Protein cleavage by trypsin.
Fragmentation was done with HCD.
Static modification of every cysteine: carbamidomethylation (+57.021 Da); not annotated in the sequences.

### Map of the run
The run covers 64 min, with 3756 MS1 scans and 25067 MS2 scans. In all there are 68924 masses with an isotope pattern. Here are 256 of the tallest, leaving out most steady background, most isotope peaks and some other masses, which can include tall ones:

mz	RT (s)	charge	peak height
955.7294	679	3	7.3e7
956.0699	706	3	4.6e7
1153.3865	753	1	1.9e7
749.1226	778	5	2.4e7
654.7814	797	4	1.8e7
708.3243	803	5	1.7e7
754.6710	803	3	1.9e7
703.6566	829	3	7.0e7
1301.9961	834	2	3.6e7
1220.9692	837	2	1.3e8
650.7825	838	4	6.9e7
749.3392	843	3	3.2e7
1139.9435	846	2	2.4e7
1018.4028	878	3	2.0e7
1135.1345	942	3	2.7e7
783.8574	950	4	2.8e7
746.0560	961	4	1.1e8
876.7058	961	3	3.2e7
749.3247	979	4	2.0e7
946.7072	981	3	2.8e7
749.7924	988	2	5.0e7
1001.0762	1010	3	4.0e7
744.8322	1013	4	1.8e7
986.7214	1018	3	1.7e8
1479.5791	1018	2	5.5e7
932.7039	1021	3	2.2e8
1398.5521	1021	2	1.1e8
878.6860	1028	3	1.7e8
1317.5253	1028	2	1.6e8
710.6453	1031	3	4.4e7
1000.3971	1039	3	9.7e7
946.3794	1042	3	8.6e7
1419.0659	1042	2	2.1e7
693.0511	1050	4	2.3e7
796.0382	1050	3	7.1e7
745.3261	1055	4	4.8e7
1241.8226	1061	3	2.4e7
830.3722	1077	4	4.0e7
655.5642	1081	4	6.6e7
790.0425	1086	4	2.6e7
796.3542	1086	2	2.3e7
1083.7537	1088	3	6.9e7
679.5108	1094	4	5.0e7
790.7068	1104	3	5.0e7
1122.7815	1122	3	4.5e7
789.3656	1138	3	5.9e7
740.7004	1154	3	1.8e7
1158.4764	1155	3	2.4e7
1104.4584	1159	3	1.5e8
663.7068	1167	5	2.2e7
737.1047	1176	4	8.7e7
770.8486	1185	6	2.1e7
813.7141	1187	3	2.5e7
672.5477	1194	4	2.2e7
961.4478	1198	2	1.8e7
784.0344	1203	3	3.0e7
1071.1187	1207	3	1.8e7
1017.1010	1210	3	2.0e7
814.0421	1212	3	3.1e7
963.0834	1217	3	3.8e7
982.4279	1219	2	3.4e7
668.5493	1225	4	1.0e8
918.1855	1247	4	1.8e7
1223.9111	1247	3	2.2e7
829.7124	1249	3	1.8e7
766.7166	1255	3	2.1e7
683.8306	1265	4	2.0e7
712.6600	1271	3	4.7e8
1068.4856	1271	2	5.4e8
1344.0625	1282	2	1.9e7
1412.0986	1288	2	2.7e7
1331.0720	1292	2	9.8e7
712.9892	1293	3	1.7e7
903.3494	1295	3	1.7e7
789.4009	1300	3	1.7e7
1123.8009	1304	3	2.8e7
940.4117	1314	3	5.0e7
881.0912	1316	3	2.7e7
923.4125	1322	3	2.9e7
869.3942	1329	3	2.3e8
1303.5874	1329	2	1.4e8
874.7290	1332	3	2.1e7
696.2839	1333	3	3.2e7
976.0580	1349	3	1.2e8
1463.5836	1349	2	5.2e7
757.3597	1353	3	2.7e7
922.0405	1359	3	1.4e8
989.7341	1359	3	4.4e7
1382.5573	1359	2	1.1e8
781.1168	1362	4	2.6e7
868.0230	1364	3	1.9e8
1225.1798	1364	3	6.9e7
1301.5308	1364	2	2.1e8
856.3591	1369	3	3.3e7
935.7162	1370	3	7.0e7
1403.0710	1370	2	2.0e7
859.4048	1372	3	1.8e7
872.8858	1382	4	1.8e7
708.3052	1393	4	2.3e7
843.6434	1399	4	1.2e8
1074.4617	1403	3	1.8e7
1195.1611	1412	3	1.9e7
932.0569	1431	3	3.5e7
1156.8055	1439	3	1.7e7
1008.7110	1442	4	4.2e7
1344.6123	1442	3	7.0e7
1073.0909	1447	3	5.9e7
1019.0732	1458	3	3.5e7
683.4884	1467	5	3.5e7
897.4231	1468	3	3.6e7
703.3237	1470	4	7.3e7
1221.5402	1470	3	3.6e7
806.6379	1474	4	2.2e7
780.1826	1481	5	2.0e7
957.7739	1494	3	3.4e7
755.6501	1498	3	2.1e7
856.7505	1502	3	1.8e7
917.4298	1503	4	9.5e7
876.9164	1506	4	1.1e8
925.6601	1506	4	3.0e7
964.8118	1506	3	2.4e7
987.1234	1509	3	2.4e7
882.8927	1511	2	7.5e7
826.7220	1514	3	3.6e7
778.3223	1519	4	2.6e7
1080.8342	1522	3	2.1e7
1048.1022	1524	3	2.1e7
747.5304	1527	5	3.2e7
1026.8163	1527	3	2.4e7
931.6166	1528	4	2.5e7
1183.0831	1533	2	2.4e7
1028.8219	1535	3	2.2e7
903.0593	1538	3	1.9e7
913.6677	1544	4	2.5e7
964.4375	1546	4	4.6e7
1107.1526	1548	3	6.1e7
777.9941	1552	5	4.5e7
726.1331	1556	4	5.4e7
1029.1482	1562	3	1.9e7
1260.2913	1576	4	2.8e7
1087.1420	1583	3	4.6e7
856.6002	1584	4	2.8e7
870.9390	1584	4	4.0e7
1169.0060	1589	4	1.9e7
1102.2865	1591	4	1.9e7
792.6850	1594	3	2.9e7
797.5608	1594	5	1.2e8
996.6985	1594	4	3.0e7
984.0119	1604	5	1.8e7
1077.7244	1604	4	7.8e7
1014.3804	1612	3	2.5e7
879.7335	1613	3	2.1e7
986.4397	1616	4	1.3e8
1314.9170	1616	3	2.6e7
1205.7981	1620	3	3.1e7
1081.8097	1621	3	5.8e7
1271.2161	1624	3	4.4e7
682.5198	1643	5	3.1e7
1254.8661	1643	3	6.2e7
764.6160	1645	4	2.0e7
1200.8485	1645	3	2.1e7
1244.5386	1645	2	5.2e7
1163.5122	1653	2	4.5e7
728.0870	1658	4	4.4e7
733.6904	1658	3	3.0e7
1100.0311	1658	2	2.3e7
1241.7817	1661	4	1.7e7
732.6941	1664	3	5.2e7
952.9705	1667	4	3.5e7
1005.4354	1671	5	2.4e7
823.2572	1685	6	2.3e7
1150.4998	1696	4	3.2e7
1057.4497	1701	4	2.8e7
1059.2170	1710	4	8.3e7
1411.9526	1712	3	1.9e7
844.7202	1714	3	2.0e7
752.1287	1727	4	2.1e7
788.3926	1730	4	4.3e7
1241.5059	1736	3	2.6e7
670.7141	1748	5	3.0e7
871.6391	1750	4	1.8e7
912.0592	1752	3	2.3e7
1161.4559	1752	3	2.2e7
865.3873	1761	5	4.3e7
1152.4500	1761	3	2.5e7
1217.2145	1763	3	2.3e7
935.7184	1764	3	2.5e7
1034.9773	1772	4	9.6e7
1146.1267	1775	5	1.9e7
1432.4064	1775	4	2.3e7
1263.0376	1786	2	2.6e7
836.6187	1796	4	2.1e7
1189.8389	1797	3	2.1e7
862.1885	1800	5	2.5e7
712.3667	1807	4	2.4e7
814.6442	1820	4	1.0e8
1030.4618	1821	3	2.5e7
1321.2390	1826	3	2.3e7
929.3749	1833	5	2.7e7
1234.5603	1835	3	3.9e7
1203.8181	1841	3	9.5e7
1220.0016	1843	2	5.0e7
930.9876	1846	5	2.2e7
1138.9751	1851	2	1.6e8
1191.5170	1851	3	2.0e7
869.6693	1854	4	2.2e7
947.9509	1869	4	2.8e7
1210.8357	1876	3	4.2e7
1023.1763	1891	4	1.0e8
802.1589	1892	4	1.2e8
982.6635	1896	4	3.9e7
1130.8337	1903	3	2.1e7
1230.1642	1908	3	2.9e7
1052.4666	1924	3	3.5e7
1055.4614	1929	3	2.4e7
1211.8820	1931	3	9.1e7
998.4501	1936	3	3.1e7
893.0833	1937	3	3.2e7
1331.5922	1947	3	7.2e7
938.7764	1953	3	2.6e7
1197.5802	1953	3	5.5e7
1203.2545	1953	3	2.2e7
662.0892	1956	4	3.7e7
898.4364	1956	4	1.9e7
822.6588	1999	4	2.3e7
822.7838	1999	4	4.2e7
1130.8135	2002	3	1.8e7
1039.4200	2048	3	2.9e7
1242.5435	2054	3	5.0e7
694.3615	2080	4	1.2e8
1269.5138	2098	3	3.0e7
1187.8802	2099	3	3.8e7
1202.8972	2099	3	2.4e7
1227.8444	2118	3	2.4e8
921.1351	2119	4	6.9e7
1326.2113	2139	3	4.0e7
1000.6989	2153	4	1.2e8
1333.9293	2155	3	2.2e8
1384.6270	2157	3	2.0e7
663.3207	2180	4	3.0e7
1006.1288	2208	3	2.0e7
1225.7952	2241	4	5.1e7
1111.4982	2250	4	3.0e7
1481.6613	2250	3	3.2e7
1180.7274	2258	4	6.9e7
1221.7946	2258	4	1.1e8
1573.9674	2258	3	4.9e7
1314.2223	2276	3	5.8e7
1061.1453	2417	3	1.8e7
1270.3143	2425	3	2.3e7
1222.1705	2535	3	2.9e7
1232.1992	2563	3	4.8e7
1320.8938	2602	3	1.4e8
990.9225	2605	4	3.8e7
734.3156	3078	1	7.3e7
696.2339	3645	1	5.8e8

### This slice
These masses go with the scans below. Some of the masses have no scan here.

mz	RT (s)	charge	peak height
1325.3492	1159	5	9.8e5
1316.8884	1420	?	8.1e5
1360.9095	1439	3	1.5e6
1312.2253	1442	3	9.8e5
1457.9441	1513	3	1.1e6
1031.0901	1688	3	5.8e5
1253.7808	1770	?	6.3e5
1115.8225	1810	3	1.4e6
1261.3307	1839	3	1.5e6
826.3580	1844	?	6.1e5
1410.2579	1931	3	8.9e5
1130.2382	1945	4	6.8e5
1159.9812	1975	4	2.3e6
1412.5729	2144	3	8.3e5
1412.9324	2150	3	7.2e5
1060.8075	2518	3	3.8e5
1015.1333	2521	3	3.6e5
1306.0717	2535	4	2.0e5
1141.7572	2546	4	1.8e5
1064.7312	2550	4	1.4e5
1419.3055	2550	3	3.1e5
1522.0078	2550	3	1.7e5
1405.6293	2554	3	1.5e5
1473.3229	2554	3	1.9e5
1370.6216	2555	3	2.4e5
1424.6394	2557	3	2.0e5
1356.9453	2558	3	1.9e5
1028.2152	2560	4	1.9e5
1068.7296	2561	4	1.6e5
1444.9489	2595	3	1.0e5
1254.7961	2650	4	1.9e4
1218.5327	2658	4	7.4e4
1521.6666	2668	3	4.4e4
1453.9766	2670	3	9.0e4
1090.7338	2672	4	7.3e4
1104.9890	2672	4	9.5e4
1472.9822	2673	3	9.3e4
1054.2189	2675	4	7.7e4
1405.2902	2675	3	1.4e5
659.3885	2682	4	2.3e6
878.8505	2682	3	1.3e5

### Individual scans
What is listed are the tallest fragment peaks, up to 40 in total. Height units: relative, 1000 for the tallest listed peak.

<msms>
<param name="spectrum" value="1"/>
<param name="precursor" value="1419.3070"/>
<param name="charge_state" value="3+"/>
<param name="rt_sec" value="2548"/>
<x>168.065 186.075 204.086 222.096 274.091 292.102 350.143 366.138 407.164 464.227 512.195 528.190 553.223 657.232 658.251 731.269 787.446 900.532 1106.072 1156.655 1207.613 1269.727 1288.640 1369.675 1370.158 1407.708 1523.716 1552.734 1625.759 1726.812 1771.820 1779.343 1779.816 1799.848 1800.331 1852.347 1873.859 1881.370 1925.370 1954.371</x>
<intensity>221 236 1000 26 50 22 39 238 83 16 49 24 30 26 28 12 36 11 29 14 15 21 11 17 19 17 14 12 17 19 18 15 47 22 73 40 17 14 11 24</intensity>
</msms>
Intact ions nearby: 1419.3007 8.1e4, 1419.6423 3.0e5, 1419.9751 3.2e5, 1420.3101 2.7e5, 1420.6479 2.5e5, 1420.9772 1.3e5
Proposed sequence: DHNATSILQQLPLLSAMR, glycosylated (about 2247 Da of glycan, composition uncertain), taking the precursor as the M+1 isotope peak
Match confidence: 90%
Annotated peaks: 464.227 is y4, 787.446 is y7, 900.532 is y8, 1156.655 is y10, 1269.727 is y11, 168.065 is ox HexNAc-2H2O, 186.075 is ox HexNAc-H2O, 204.086 is ox HexNAc, 274.091 is ox NeuAc-H2O, 292.102 is ox NeuAc, 366.138 is ox HexHexNAc, 512.195 is ox HexHexNAcFuc, 528.190 is ox Hex2HexNAc, 657.232 is ox HexHexNAcNeuAc, 1106.072 is Y1++, 1207.613 is Y2++, 1288.640 is Y3++, 1369.675 is Y4++

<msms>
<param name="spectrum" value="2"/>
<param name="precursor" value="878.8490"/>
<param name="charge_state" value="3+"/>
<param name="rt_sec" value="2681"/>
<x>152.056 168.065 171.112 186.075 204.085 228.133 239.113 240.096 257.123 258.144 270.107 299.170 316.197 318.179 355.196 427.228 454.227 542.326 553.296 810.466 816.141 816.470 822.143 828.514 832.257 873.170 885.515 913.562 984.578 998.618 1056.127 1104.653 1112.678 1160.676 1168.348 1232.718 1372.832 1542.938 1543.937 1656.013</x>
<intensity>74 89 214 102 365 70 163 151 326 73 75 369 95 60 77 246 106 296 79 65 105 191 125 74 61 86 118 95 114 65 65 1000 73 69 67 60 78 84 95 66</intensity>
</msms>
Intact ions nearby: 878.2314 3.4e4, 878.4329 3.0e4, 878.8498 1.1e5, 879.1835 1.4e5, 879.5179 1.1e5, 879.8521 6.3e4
Proposed sequence: AVQQPDGLAVLGIFLKVGSAKPGLQK
Match confidence: 99%
Annotated peaks: 542.326 is y5, 885.515 is y9, 984.578 is y10, 1112.678 is y11, 1372.832 is y13, 1542.938 is y15, 1656.013 is y16, 828.514 is y16++, 913.562 is y18++, 998.618 is y20++, 1056.127 is y21++, 1104.653 is y22++, 1232.718 is y24++, 822.143 is y24+++, 171.112 is b2, 299.170 is b3, 427.228 is b4, 258.144 is y2-NH3, 873.170 is precursor-NH3+++, 228.133 is int VQ, 257.123 is int QQ, 270.107 is int PDG, 318.179 is int GIF, 454.227 is int PDGLA, 553.296 is int PDGLAV, 1543.937 is y15 13C

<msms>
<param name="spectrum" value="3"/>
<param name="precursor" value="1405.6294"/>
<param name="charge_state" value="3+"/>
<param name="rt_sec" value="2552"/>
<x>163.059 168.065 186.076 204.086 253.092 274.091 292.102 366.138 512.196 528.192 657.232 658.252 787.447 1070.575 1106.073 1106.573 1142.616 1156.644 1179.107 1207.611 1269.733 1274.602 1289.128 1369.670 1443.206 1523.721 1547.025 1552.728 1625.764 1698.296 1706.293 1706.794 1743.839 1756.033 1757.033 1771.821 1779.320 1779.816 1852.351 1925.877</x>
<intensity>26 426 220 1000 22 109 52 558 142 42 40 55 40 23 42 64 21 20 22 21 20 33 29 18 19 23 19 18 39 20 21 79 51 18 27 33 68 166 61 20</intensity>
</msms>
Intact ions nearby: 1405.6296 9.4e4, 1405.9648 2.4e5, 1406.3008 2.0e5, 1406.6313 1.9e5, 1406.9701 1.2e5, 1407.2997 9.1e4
Proposed sequence: DHNATSILQQLPLLSAMR with an N-glycan of about 2206 Da, composition not settled, taking the precursor as the M+1 isotope peak
Match confidence: 90%
Annotated peaks: 787.447 is y7, 1156.644 is y10, 1269.733 is y11, 253.092 is b2, 168.065 is ox HexNAc-2H2O, 186.076 is ox HexNAc-H2O, 204.086 is ox HexNAc, 274.091 is ox NeuAc-H2O, 292.102 is ox NeuAc, 366.138 is ox HexHexNAc, 512.196 is ox HexHexNAcFuc, 528.192 is ox Hex2HexNAc, 657.232 is ox HexHexNAcNeuAc, 1106.073 is Y1++, 1179.107 is Y1+Fuc++, 1207.611 is Y2++, 1369.670 is Y4++, 1106.573 is Y1++ 13C

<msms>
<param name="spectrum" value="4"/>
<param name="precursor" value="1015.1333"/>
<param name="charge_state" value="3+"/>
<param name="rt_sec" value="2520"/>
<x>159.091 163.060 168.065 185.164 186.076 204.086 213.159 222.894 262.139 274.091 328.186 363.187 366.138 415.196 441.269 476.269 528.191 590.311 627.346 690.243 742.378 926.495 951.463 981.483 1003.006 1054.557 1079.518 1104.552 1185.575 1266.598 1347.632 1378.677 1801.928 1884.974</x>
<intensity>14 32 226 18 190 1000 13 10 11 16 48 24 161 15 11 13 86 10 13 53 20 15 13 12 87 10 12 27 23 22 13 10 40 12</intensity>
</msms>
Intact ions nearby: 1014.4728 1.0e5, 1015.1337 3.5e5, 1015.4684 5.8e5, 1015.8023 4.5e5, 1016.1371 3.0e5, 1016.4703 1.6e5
Proposed sequence: VIDLWDLAQSANLTDK plus an N-glycan near 1241 Da; its composition is open
Match confidence: 90%
Annotated peaks: 262.139 is y2, 363.187 is y3, 476.269 is y4, 590.311 is y5, 213.159 is b2, 328.186 is b3, 441.269 is b4, 627.346 is b5, 742.378 is b6, 926.495 is b8, 1054.557 is b9, 185.164 is a2, 168.065 is ox HexNAc-2H2O, 186.076 is ox HexNAc-H2O, 204.086 is ox HexNAc, 366.138 is ox HexHexNAc, 528.191 is ox Hex2HexNAc, 1003.006 is Y1++, 1104.552 is Y2++, 1185.575 is Y3++, 1266.598 is Y4++, 1347.632 is Y5++, 1801.928 is Y0, 415.196 is int DLW, 159.091 is immonium W

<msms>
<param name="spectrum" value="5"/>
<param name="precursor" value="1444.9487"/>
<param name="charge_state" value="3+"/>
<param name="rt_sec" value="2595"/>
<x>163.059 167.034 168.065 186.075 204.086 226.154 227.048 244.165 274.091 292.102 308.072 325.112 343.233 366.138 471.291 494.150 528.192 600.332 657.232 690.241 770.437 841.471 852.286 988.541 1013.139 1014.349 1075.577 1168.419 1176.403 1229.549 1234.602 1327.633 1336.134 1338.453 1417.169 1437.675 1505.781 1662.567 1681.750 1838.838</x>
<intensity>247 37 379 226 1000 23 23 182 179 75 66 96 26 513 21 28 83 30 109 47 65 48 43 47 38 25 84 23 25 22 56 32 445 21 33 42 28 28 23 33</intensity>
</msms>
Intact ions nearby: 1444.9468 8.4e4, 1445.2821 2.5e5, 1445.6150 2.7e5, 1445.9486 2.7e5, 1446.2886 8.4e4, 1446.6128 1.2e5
Proposed sequence: CM(+15.99)WSSALNSLNLSFAGLEQVPK with an N-glycan of about 1865 Da, composition not settled
Match confidence: 90%
Annotated peaks: 244.165 is y2, 343.233 is y3, 471.291 is y4, 600.332 is y5, 770.437 is y7, 841.471 is y8, 988.541 is y9, 1075.577 is y10, 308.072 is b2, 494.150 is b3, 226.154 is y2-H2O, 168.065 is ox HexNAc-2H2O, 186.075 is ox HexNAc-H2O, 204.086 is ox HexNAc, 366.138 is ox HexHexNAc, 528.192 is ox Hex2HexNAc, 1234.602 is Y0++, 1336.134 is Y1++, 1437.675 is Y2++

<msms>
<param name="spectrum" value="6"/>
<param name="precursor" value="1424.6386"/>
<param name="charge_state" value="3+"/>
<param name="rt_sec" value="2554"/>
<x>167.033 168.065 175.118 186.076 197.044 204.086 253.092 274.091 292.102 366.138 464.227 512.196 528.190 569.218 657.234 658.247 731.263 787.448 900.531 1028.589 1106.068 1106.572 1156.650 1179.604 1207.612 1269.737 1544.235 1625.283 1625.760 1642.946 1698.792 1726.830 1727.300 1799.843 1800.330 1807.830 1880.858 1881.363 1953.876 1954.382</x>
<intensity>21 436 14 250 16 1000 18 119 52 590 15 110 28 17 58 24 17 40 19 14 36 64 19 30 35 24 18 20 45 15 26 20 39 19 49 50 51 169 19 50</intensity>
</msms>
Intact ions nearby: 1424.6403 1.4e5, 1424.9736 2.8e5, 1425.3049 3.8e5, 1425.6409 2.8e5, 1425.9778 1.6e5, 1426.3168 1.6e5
Proposed sequence: DHN(+2262.81)ATSILQQLPLLSAMR isolated at M+1
Match confidence: 90%
Annotated peaks: 175.118 is y1, 464.227 is y4, 787.448 is y7, 900.531 is y8, 1028.589 is y9, 1156.650 is y10, 1269.737 is y11, 253.092 is b2, 168.065 is ox HexNAc-2H2O, 186.076 is ox HexNAc-H2O, 204.086 is ox HexNAc, 274.091 is ox NeuAc-H2O, 292.102 is ox NeuAc, 366.138 is ox HexHexNAc, 512.196 is ox HexHexNAcFuc, 528.190 is ox Hex2HexNAc, 657.234 is ox HexHexNAcNeuAc, 1106.068 is Y1++, 1207.612 is Y2++, 1106.572 is Y1++ 13C

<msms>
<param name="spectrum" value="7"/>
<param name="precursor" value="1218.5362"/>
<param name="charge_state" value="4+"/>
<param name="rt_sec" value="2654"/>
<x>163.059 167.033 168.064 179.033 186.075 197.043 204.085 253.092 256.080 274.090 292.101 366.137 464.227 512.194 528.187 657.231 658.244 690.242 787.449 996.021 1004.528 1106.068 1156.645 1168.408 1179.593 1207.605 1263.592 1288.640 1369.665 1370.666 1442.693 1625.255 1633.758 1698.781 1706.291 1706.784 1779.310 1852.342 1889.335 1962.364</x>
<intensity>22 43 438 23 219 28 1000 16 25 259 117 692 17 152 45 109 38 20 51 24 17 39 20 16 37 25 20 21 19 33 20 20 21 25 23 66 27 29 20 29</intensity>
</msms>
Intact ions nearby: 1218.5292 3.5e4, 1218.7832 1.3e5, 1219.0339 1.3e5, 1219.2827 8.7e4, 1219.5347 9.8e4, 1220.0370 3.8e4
Proposed sequence: DHNATSILQQLPLLSAMR plus an N-glycan near 2862 Da; its composition is open, taking the precursor as the M+1 isotope peak
Match confidence: 90%
Annotated peaks: 464.227 is y4, 787.449 is y7, 1156.645 is y10, 253.092 is b2, 168.064 is ox HexNAc-2H2O, 186.075 is ox HexNAc-H2O, 204.085 is ox HexNAc, 274.090 is ox NeuAc-H2O, 292.101 is ox NeuAc, 366.137 is ox HexHexNAc, 512.194 is ox HexHexNAcFuc, 528.187 is ox Hex2HexNAc, 657.231 is ox HexHexNAcNeuAc, 1004.528 is Y0++, 1106.068 is Y1++, 1207.605 is Y2++, 1288.640 is Y3++, 1369.665 is Y4++

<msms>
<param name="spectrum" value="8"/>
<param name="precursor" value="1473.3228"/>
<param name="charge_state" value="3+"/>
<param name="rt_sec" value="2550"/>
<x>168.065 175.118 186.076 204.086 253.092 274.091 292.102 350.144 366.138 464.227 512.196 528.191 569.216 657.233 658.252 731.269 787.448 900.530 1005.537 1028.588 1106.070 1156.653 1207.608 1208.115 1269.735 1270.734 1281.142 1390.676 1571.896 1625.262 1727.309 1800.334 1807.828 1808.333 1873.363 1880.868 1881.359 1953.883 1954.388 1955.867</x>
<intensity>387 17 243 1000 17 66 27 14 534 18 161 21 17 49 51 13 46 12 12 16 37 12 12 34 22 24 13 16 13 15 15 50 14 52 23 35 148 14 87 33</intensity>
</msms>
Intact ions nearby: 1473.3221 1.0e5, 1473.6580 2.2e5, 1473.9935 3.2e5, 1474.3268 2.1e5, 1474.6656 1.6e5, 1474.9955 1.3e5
Proposed sequence: DHNATSILQQLPLLSAMR plus an N-glycan near 2409 Da; its composition is open, taking the precursor as the M+1 isotope peak
Match confidence: 90%
Annotated peaks: 175.118 is y1, 464.227 is y4, 787.448 is y7, 900.530 is y8, 1028.588 is y9, 1156.653 is y10, 1269.735 is y11, 253.092 is b2, 168.065 is ox HexNAc-2H2O, 186.076 is ox HexNAc-H2O, 204.086 is ox HexNAc, 274.091 is ox NeuAc-H2O, 292.102 is ox NeuAc, 366.138 is ox HexHexNAc, 512.196 is ox HexHexNAcFuc, 528.191 is ox Hex2HexNAc, 657.233 is ox HexHexNAcNeuAc, 1106.070 is Y1++, 1207.608 is Y2++, 1208.115 is Y2++ 13C, 1270.734 is y11 13C

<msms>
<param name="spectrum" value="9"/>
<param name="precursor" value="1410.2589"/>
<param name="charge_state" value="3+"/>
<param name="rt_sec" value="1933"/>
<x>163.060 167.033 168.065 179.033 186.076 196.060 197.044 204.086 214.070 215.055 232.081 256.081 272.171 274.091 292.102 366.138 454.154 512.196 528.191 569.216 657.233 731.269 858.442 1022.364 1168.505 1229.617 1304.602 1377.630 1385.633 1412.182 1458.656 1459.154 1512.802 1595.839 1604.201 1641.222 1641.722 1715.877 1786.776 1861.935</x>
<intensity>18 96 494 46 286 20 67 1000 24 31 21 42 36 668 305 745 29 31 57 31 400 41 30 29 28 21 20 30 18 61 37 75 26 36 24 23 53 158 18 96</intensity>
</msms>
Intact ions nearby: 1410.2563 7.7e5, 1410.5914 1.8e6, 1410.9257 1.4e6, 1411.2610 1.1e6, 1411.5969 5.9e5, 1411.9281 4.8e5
Proposed sequence: unidentified

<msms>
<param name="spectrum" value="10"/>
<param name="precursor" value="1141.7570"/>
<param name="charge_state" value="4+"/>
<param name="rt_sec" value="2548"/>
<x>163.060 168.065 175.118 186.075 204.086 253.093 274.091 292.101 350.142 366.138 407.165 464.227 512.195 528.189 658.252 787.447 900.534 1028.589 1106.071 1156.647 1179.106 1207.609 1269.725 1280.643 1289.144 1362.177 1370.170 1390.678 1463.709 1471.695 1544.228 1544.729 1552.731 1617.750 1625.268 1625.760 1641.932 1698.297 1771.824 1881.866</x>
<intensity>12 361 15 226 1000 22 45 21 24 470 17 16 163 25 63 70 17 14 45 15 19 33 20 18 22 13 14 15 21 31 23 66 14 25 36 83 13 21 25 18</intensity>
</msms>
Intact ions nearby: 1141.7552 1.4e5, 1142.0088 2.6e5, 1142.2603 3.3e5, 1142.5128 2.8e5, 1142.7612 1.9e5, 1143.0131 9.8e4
Proposed sequence: DHN(+2553.91)ATSILQQLPLLSAMR isolated at M+2
Match confidence: 90%
Annotated peaks: 175.118 is y1, 464.227 is y4, 787.447 is y7, 900.534 is y8, 1028.589 is y9, 1156.647 is y10, 1269.725 is y11, 1641.932 is y15, 253.093 is b2, 168.065 is ox HexNAc-2H2O, 186.075 is ox HexNAc-H2O, 204.086 is ox HexNAc, 274.091 is ox NeuAc-H2O, 292.101 is ox NeuAc, 366.138 is ox HexHexNAc, 512.195 is ox HexHexNAcFuc, 528.189 is ox Hex2HexNAc, 1106.071 is Y1++, 1179.106 is Y1+Fuc++, 1207.609 is Y2++, 1280.643 is Y2+Fuc++

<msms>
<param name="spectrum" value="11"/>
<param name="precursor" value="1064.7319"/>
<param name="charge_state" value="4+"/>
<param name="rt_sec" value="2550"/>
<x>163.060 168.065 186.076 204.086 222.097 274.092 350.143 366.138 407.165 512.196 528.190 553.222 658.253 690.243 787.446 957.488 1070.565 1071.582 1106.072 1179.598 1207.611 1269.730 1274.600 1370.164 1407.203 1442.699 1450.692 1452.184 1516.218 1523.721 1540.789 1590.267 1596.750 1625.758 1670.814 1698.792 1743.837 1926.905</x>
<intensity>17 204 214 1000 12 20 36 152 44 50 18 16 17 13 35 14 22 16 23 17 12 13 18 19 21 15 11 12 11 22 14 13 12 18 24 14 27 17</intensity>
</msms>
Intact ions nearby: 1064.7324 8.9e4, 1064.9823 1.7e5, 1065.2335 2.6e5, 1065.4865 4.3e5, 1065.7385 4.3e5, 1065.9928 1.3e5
Proposed sequence: no peptide assigned

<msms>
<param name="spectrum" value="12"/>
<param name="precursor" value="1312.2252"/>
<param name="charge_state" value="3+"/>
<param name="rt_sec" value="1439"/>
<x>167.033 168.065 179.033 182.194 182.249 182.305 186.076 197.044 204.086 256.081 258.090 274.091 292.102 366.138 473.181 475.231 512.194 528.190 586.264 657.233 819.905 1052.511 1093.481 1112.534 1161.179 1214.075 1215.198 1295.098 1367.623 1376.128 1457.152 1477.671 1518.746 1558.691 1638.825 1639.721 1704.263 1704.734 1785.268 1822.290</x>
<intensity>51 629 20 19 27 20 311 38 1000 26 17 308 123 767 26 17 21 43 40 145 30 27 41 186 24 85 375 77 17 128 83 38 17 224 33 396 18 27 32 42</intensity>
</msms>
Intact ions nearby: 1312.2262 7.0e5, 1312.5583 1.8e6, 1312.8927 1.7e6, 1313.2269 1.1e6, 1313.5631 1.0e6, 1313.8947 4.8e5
Proposed sequence: unknown

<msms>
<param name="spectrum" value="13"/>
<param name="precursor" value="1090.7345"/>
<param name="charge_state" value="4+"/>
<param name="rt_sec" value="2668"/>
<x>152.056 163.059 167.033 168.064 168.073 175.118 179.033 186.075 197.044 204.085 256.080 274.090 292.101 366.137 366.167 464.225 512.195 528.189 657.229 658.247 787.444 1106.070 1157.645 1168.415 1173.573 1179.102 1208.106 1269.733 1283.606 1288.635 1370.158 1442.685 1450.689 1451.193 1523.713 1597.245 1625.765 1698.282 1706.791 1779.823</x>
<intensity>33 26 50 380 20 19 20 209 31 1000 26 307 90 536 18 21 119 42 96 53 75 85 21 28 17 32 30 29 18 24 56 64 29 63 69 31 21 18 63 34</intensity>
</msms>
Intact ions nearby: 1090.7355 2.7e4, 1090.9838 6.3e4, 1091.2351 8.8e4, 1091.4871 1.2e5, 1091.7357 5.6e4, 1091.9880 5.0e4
Proposed sequence: DHN(+2350.83)ATSILQQLPLLSAMR isolated at M+1
Match confidence: 90%
Annotated peaks: 175.118 is y1, 464.225 is y4, 787.444 is y7, 1269.733 is y11, 168.064 is ox HexNAc-2H2O, 186.075 is ox HexNAc-H2O, 204.085 is ox HexNAc, 274.090 is ox NeuAc-H2O, 292.101 is ox NeuAc, 366.137 is ox HexHexNAc, 512.195 is ox HexHexNAcFuc, 528.189 is ox Hex2HexNAc, 657.229 is ox HexHexNAcNeuAc, 1106.070 is Y1++, 1179.102 is Y1+Fuc++, 1288.635 is Y3++, 1450.689 is Y5++, 1451.193 is Y5++ 13C

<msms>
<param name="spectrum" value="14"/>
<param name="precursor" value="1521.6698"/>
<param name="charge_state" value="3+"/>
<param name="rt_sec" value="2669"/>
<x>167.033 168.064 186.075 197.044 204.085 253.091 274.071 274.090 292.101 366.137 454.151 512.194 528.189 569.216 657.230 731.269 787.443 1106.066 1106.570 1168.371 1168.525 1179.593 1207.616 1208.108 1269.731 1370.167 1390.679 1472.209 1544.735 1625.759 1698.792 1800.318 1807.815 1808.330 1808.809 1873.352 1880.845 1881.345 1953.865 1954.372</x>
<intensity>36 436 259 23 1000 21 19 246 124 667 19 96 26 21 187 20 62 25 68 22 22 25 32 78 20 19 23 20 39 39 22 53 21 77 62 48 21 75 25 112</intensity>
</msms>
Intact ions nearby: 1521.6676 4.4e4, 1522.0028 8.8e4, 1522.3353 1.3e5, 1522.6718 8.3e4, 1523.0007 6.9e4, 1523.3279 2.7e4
Proposed sequence: unidentified

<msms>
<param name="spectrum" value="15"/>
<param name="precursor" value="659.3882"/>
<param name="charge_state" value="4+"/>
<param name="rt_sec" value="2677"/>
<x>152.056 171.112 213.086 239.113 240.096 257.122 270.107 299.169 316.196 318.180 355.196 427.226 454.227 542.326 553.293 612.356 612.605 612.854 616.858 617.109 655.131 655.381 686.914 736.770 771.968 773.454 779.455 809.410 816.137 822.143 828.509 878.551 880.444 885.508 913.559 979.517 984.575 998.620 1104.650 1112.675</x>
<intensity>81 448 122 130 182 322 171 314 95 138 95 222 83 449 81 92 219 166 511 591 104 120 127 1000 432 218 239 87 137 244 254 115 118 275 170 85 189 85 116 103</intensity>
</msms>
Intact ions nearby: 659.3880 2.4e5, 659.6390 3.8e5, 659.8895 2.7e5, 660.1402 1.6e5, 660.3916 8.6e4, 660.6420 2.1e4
Same neutral mass as scan 2, in a different charge state and at about the same time. Recurring here: that scan's y9, y10, y11, y16++, y18++, y20++, y22++ and y24+++.
Proposed sequence: AVQQPDGLAVLGIFLKVGSAKPGLQK
Match confidence: 99%
Annotated peaks: 542.326 is y5, 885.508 is y9, 984.575 is y10, 1112.675 is y11, 686.914 is y13++, 771.968 is y15++, 828.509 is y16++, 913.559 is y18++, 998.620 is y20++, 1104.650 is y22++, 736.770 is y22+++, 779.455 is y23+++, 822.143 is y24+++, 616.858 is y24++++, 171.112 is b2, 299.169 is b3, 427.226 is b4, 809.410 is b8, 880.444 is b9, 979.517 is b10, 655.131 is precursor-NH3++++, 213.086 is int PD, 257.122 is int QQ, 270.107 is int PDG, 318.180 is int GIF, 454.227 is int PDGLA, 553.293 is int PDGLAV, 617.109 is y24++++ 13C, 655.381 is precursor-NH3++++ 13C

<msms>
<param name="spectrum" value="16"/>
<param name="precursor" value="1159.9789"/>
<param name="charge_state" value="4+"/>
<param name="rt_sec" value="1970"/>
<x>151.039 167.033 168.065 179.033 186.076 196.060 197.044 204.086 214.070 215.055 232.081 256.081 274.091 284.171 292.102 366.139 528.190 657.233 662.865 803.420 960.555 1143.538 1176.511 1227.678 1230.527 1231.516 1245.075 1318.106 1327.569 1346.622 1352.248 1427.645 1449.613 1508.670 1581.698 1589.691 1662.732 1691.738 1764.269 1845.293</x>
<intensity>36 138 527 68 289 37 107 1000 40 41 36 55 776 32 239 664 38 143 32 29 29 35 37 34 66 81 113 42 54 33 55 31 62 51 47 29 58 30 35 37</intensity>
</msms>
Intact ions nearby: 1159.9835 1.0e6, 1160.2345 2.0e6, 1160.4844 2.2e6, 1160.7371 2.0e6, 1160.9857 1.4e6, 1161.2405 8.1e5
Proposed sequence: unidentified

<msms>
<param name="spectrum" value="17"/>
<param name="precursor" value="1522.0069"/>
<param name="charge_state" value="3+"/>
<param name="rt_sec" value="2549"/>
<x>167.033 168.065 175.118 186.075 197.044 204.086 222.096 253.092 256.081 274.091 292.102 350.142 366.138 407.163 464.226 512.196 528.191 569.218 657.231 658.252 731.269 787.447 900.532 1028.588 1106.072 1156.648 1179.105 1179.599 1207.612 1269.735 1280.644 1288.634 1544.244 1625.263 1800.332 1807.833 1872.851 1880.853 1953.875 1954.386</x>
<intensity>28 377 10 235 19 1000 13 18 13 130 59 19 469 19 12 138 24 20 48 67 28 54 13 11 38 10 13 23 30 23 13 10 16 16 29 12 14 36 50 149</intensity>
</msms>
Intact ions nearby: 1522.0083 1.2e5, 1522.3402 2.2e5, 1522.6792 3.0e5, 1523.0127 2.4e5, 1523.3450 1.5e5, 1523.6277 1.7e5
Proposed sequence: DHN(+2553.91)ATSILQQLPLLSAMR isolated at M+2
Match confidence: 90%
Annotated peaks: 175.118 is y1, 464.226 is y4, 787.447 is y7, 900.532 is y8, 1028.588 is y9, 1156.648 is y10, 1269.735 is y11, 253.092 is b2, 168.065 is ox HexNAc-2H2O, 186.075 is ox HexNAc-H2O, 204.086 is ox HexNAc, 274.091 is ox NeuAc-H2O, 292.102 is ox NeuAc, 366.138 is ox HexHexNAc, 512.196 is ox HexHexNAcFuc, 528.191 is ox Hex2HexNAc, 657.231 is ox HexHexNAcNeuAc, 1106.072 is Y1++, 1179.105 is Y1+Fuc++, 1207.612 is Y2++, 1280.644 is Y2+Fuc++, 1288.634 is Y3++, 1179.599 is Y1+Fuc++ 13C

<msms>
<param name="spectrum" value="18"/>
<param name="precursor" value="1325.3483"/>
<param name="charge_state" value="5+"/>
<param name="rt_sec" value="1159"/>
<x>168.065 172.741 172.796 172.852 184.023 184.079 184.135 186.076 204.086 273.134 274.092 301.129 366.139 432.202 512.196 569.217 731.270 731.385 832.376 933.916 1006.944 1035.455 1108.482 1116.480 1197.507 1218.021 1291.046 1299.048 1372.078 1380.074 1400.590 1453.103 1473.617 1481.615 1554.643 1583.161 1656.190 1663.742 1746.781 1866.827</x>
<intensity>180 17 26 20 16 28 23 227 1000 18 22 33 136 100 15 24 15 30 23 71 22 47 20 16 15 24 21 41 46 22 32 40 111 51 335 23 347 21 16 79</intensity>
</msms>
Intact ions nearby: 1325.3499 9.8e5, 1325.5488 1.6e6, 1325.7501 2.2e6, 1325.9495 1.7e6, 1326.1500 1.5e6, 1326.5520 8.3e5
Proposed sequence: no reliable match

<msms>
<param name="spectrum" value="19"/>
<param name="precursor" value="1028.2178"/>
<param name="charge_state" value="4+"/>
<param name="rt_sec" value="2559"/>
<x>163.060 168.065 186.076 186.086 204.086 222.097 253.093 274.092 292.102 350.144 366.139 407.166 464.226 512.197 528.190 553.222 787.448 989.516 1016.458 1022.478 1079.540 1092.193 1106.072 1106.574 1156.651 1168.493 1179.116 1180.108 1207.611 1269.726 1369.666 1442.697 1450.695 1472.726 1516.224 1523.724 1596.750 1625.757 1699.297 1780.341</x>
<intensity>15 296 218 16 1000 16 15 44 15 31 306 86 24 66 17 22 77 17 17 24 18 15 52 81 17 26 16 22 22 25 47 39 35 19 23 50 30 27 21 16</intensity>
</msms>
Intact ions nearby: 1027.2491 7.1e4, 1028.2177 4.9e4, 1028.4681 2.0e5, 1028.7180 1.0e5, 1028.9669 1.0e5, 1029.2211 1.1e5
Proposed sequence: DHN(+2100.76)ATSILQQLPLLSAMR isolated at M+1
Match confidence: 90%
Annotated peaks: 464.226 is y4, 787.448 is y7, 1156.651 is y10, 1269.726 is y11, 253.093 is b2, 168.065 is ox HexNAc-2H2O, 186.076 is ox HexNAc-H2O, 204.086 is ox HexNAc, 274.092 is ox NeuAc-H2O, 292.102 is ox NeuAc, 366.139 is ox HexHexNAc, 512.197 is ox HexHexNAcFuc, 528.190 is ox Hex2HexNAc, 1106.072 is Y1++, 1179.116 is Y1+Fuc++, 1207.611 is Y2++, 1369.666 is Y4++, 1450.695 is Y5++, 186.086 is int NA, 1106.574 is Y1++ 13C

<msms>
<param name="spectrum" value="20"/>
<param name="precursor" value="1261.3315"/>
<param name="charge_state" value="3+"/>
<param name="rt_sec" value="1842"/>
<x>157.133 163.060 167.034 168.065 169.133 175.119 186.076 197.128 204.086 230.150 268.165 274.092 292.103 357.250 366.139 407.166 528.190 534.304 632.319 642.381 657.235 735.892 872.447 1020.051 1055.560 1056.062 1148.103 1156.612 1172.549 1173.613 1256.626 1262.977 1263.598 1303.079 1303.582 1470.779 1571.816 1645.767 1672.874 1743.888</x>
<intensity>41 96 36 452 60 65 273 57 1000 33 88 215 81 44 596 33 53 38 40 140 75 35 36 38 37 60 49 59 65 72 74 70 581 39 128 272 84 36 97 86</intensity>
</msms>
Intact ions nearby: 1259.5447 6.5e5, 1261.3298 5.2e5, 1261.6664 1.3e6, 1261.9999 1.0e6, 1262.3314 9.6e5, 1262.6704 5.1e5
Proposed sequence: TKPLASVTNANTSSTQAAPVAVTTPTVSSGQATPTSPIK
Match confidence: 60%
Could also be: something unlisted (40%)
Annotated peaks: 357.250 is y3, 642.381 is y6, 1173.613 is y12, 1470.779 is y15, 735.892 is y15++, 1571.816 is y16, 1020.051 is y21++, 230.150 is b2, 1743.888 is b18, 872.447 is b18++, 1055.560 is b22++, 1156.612 is b24++, 1148.103 is b24-NH3++, 1056.062 is b22++ 13C

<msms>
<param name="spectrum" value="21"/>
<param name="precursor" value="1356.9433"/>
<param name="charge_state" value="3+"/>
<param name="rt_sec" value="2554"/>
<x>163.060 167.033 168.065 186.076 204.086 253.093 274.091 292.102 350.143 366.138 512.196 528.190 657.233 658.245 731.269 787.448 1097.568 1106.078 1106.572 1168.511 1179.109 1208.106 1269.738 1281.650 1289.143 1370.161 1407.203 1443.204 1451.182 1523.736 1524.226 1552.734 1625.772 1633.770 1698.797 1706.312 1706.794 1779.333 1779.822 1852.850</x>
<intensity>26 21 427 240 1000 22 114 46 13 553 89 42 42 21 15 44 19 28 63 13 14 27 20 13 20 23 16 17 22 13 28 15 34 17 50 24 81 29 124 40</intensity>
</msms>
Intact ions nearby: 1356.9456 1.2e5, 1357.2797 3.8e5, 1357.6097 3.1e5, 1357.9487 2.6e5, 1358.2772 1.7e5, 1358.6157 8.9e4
Proposed sequence: no peptide assigned

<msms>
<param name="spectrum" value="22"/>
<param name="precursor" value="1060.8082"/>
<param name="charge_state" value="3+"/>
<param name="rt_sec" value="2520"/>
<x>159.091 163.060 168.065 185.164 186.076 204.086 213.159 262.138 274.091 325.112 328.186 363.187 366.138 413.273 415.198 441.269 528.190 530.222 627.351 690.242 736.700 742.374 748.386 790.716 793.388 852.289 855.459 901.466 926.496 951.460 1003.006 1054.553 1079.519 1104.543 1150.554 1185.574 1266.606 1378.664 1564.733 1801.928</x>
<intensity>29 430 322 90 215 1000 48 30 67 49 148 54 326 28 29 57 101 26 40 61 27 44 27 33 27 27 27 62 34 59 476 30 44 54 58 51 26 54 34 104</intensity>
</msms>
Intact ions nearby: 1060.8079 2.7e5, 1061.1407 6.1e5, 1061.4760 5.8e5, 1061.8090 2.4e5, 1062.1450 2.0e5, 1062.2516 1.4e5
Proposed sequence: VIDLWDLAQSANLTDK with an N-glycan of about 1378 Da, composition not settled
Match confidence: 90%
Annotated peaks: 262.138 is y2, 363.187 is y3, 748.386 is y7, 213.159 is b2, 328.186 is b3, 441.269 is b4, 627.351 is b5, 742.374 is b6, 855.459 is b7, 926.496 is b8, 1054.553 is b9, 185.164 is a2, 413.273 is a4, 168.065 is ox HexNAc-2H2O, 186.076 is ox HexNAc-H2O, 204.086 is ox HexNAc, 366.138 is ox HexHexNAc, 528.190 is ox Hex2HexNAc, 736.700 is Y2+++, 790.716 is Y3+++, 901.466 is Y0++, 1003.006 is Y1++, 1104.543 is Y2++, 1185.574 is Y3++, 1266.606 is Y4++, 1801.928 is Y0, 415.198 is int DLW, 530.222 is int DLWD, 159.091 is immonium W

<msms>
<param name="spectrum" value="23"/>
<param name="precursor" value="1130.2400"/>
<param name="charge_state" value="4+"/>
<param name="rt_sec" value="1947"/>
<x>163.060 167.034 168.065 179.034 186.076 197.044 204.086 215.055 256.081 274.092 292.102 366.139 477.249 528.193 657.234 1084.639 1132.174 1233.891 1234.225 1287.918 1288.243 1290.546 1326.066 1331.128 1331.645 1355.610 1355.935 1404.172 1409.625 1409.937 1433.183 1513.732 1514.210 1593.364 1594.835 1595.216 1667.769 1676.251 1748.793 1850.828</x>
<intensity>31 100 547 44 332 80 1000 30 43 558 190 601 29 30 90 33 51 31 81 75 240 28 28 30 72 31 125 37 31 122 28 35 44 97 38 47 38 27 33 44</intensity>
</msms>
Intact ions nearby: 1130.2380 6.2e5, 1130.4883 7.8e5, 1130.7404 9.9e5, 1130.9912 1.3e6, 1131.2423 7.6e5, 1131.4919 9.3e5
Proposed sequence: no confident match

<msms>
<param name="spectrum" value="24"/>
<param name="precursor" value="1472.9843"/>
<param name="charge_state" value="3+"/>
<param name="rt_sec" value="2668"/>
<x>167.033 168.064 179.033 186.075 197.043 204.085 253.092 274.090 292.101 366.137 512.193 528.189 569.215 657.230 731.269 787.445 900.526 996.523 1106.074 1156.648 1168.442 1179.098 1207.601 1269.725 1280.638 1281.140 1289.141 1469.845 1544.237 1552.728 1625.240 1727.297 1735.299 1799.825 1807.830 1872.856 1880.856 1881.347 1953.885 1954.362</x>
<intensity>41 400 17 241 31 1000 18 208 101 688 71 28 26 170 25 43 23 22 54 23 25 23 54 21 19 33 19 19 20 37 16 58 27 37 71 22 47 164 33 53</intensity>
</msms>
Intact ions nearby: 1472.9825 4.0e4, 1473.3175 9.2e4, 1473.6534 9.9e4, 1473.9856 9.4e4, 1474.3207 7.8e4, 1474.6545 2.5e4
Proposed sequence: DHNATSILQQLPLLSAMR carrying about 2409 Da of N-glycan of unsettled composition
Match confidence: 90%
Annotated peaks: 787.445 is y7, 900.526 is y8, 1156.648 is y10, 1269.725 is y11, 1469.845 is y13, 253.092 is b2, 168.064 is ox HexNAc-2H2O, 186.075 is ox HexNAc-H2O, 204.085 is ox HexNAc, 274.090 is ox NeuAc-H2O, 292.101 is ox NeuAc, 366.137 is ox HexHexNAc, 512.193 is ox HexHexNAcFuc, 528.189 is ox Hex2HexNAc, 657.230 is ox HexHexNAcNeuAc, 1106.074 is Y1++, 1179.098 is Y1+Fuc++, 1207.601 is Y2++, 1280.638 is Y2+Fuc++, 1281.140 is Y2+Fuc++ 13C

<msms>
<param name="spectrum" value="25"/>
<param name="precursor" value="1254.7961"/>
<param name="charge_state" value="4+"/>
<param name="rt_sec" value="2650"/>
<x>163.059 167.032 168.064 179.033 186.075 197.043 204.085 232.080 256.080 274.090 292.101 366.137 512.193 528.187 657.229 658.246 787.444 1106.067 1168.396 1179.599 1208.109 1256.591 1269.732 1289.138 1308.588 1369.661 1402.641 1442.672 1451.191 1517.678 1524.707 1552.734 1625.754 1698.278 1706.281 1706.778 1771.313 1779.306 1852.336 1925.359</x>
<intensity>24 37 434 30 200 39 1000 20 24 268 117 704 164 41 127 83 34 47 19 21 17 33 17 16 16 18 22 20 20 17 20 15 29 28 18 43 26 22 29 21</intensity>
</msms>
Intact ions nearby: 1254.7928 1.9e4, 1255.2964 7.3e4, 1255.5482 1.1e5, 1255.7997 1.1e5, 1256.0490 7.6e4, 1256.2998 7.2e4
Proposed sequence: no reliable match

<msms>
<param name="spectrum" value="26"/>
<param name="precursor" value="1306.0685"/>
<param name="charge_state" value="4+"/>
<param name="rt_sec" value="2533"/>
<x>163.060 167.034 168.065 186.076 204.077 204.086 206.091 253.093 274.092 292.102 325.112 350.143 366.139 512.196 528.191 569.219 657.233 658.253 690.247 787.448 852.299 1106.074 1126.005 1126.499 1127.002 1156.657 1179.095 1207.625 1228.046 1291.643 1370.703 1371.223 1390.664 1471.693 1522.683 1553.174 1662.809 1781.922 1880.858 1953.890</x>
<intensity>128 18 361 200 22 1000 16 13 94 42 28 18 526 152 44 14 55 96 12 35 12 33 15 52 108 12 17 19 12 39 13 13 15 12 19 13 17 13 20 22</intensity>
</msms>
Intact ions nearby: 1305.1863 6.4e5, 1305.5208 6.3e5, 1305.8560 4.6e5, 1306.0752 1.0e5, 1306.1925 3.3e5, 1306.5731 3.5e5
Proposed sequence: unidentified

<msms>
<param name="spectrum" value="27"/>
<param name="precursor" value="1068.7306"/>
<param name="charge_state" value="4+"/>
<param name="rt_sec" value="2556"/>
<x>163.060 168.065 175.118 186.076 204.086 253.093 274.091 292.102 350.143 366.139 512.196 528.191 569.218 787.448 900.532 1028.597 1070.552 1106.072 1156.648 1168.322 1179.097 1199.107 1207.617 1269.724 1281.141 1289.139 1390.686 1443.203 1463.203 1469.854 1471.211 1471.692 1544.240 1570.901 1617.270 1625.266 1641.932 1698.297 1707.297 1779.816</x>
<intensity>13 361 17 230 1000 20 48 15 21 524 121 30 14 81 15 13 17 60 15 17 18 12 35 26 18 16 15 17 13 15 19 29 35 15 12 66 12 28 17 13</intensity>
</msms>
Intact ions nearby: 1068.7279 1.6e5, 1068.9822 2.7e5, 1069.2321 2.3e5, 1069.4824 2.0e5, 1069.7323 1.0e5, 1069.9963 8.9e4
Proposed sequence: DHN(+2262.81)ATSILQQLPLLSAMR isolated at M+1
Match confidence: 90%
Annotated peaks: 175.118 is y1, 787.448 is y7, 900.532 is y8, 1028.597 is y9, 1156.648 is y10, 1269.724 is y11, 1469.854 is y13, 1570.901 is y14, 1641.932 is y15, 253.093 is b2, 168.065 is ox HexNAc-2H2O, 186.076 is ox HexNAc-H2O, 204.086 is ox HexNAc, 274.091 is ox NeuAc-H2O, 292.102 is ox NeuAc, 366.139 is ox HexHexNAc, 512.196 is ox HexHexNAcFuc, 528.191 is ox Hex2HexNAc, 1106.072 is Y1++, 1179.097 is Y1+Fuc++, 1207.617 is Y2++

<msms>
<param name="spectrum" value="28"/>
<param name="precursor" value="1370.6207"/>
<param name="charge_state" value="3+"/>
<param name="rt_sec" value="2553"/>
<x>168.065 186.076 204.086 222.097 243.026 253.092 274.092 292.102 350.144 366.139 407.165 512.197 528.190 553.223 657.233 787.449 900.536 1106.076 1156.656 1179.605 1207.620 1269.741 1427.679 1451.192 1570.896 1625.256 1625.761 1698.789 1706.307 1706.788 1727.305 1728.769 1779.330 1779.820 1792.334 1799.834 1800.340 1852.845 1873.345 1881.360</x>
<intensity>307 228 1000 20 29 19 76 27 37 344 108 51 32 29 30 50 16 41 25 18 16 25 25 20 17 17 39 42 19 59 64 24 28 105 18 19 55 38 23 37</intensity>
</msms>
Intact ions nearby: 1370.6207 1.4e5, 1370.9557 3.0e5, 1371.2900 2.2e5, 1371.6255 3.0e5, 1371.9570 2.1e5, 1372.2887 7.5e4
Proposed sequence: DHN(+2100.76)ATSILQQLPLLSAMR isolated at M+1
Match confidence: 90%
Annotated peaks: 787.449 is y7, 900.536 is y8, 1156.656 is y10, 1269.741 is y11, 1570.896 is y14, 253.092 is b2, 168.065 is ox HexNAc-2H2O, 186.076 is ox HexNAc-H2O, 204.086 is ox HexNAc, 274.092 is ox NeuAc-H2O, 292.102 is ox NeuAc, 366.139 is ox HexHexNAc, 512.197 is ox HexHexNAcFuc, 528.190 is ox Hex2HexNAc, 657.233 is ox HexHexNAcNeuAc, 1106.076 is Y1++, 1207.620 is Y2++

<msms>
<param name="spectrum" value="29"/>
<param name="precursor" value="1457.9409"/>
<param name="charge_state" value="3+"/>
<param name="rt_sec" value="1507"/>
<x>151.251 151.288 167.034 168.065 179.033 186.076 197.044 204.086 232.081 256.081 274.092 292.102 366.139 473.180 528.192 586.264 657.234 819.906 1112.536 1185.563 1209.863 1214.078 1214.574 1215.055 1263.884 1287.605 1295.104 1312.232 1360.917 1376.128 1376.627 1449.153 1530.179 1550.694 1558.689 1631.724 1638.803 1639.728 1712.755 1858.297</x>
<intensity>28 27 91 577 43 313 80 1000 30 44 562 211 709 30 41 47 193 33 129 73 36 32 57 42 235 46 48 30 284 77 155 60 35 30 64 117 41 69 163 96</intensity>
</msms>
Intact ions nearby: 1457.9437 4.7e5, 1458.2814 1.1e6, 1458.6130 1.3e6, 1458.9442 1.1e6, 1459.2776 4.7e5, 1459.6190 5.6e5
Proposed sequence: no confident match

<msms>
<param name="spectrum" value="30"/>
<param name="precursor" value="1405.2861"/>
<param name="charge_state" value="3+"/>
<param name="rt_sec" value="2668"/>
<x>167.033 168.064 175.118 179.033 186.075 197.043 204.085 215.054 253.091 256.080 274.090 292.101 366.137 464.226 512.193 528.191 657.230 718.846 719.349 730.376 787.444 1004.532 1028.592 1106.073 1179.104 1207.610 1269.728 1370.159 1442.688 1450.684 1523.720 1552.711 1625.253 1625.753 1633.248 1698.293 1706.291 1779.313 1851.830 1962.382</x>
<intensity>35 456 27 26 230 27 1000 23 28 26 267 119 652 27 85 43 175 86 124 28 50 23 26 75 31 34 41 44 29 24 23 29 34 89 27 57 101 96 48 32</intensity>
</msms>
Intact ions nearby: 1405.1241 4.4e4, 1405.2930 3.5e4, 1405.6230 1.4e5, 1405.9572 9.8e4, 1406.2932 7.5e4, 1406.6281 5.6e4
Proposed sequence: DHNATSILQQLPLLSAMR carrying about 2206 Da of N-glycan of unsettled composition
Match confidence: 90%
Annotated peaks: 175.118 is y1, 464.226 is y4, 787.444 is y7, 1028.592 is y9, 1269.728 is y11, 253.091 is b2, 168.064 is ox HexNAc-2H2O, 186.075 is ox HexNAc-H2O, 204.085 is ox HexNAc, 274.090 is ox NeuAc-H2O, 292.101 is ox NeuAc, 366.137 is ox HexHexNAc, 512.193 is ox HexHexNAcFuc, 528.191 is ox Hex2HexNAc, 657.230 is ox HexHexNAcNeuAc, 1004.532 is Y0++, 1106.073 is Y1++, 1179.104 is Y1+Fuc++, 1207.610 is Y2++, 1450.684 is Y5++

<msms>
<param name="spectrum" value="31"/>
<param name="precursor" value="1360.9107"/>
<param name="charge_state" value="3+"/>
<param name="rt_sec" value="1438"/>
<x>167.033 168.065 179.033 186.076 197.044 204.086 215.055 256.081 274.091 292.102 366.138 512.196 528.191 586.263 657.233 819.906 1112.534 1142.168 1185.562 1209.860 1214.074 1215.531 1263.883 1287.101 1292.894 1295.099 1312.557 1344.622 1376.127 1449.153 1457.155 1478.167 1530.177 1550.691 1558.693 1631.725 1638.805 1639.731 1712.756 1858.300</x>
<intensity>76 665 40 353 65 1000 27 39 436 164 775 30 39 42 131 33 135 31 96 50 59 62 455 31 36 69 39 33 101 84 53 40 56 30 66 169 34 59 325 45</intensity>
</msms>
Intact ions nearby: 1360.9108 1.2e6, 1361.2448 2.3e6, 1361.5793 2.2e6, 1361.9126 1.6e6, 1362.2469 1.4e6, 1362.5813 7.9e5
Proposed sequence: no peptide assigned

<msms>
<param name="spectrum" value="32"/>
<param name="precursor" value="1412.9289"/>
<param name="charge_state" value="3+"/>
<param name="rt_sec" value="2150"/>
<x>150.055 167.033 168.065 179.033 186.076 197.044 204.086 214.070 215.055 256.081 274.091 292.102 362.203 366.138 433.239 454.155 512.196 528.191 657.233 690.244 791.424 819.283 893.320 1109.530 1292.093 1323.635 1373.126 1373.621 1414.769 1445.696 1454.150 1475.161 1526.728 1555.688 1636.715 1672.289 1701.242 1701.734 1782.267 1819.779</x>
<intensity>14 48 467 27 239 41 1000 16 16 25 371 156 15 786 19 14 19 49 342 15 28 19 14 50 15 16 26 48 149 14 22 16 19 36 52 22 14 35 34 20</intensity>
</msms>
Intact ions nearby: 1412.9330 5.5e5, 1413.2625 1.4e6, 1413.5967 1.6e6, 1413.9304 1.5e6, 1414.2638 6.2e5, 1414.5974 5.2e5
Proposed sequence: no peptide assigned

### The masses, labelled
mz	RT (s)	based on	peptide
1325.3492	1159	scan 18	unknown
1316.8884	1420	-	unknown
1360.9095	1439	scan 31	unknown
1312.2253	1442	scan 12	unknown
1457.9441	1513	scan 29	unknown
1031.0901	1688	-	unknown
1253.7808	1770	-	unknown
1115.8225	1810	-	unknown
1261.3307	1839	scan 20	TKPLASVTNANTSSTQAAPVAVTTPTVSSGQATPTSPIK (uncertain)
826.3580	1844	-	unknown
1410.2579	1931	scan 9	unknown
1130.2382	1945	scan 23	unknown
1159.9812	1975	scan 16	unknown
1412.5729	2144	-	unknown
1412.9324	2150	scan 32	unknown
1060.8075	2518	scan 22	VIDLWDLAQSANLTDK with an N-glycan of about 1378 Da, composition not settled
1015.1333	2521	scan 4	VIDLWDLAQSANLTDK carrying about 1241 Da of N-glycan of unsettled composition
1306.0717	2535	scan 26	unknown
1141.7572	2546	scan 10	DHN(+2553.91)ATSILQQLPLLSAMR isolated at M+2
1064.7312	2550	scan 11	unknown
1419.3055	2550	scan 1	DHNATSILQQLPLLSAMR carrying about 2247 Da of N-glycan of unsettled composition, taking the precursor as the M+1 isotope peak
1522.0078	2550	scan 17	DHN(+2553.91)ATSILQQLPLLSAMR isolated at M+2
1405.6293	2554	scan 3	DHNATSILQQLPLLSAMR with an N-glycan of about 2206 Da, composition not settled, taking the precursor as the M+1 isotope peak
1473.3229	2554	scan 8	DHNATSILQQLPLLSAMR with an N-glycan of about 2409 Da, composition not settled, taking the precursor as the M+1 isotope peak
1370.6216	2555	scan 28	DHN(+2100.76)ATSILQQLPLLSAMR isolated at M+1
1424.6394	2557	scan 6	DHN(+2262.81)ATSILQQLPLLSAMR isolated at M+1
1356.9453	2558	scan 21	unknown
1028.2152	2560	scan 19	DHN(+2100.76)ATSILQQLPLLSAMR isolated at M+1
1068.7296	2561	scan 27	DHN(+2262.81)ATSILQQLPLLSAMR isolated at M+1
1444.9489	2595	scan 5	CM(+15.99)WSSALNSLNLSFAGLEQVPK, glycosylated (about 1865 Da of glycan, composition uncertain)
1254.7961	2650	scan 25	unknown
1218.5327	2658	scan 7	DHNATSILQQLPLLSAMR plus an N-glycan near 2862 Da; its composition is open, taking the precursor as the M+1 isotope peak
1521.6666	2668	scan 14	unknown
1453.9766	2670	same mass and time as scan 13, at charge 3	DHN(+2350.83)ATSILQQLPLLSAMR isolated at M+1
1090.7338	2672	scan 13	DHN(+2350.83)ATSILQQLPLLSAMR isolated at M+1
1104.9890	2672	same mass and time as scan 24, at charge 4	DHNATSILQQLPLLSAMR with an N-glycan of about 2409 Da, composition not settled
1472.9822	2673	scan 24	DHNATSILQQLPLLSAMR, glycosylated (about 2409 Da of glycan, composition uncertain)
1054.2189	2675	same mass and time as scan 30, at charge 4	DHNATSILQQLPLLSAMR carrying about 2206 Da of N-glycan of unsettled composition
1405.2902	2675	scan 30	DHNATSILQQLPLLSAMR with an N-glycan of about 2206 Da, composition not settled
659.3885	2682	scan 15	AVQQPDGLAVLGIFLKVGSAKPGLQK
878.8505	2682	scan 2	AVQQPDGLAVLGIFLKVGSAKPGLQK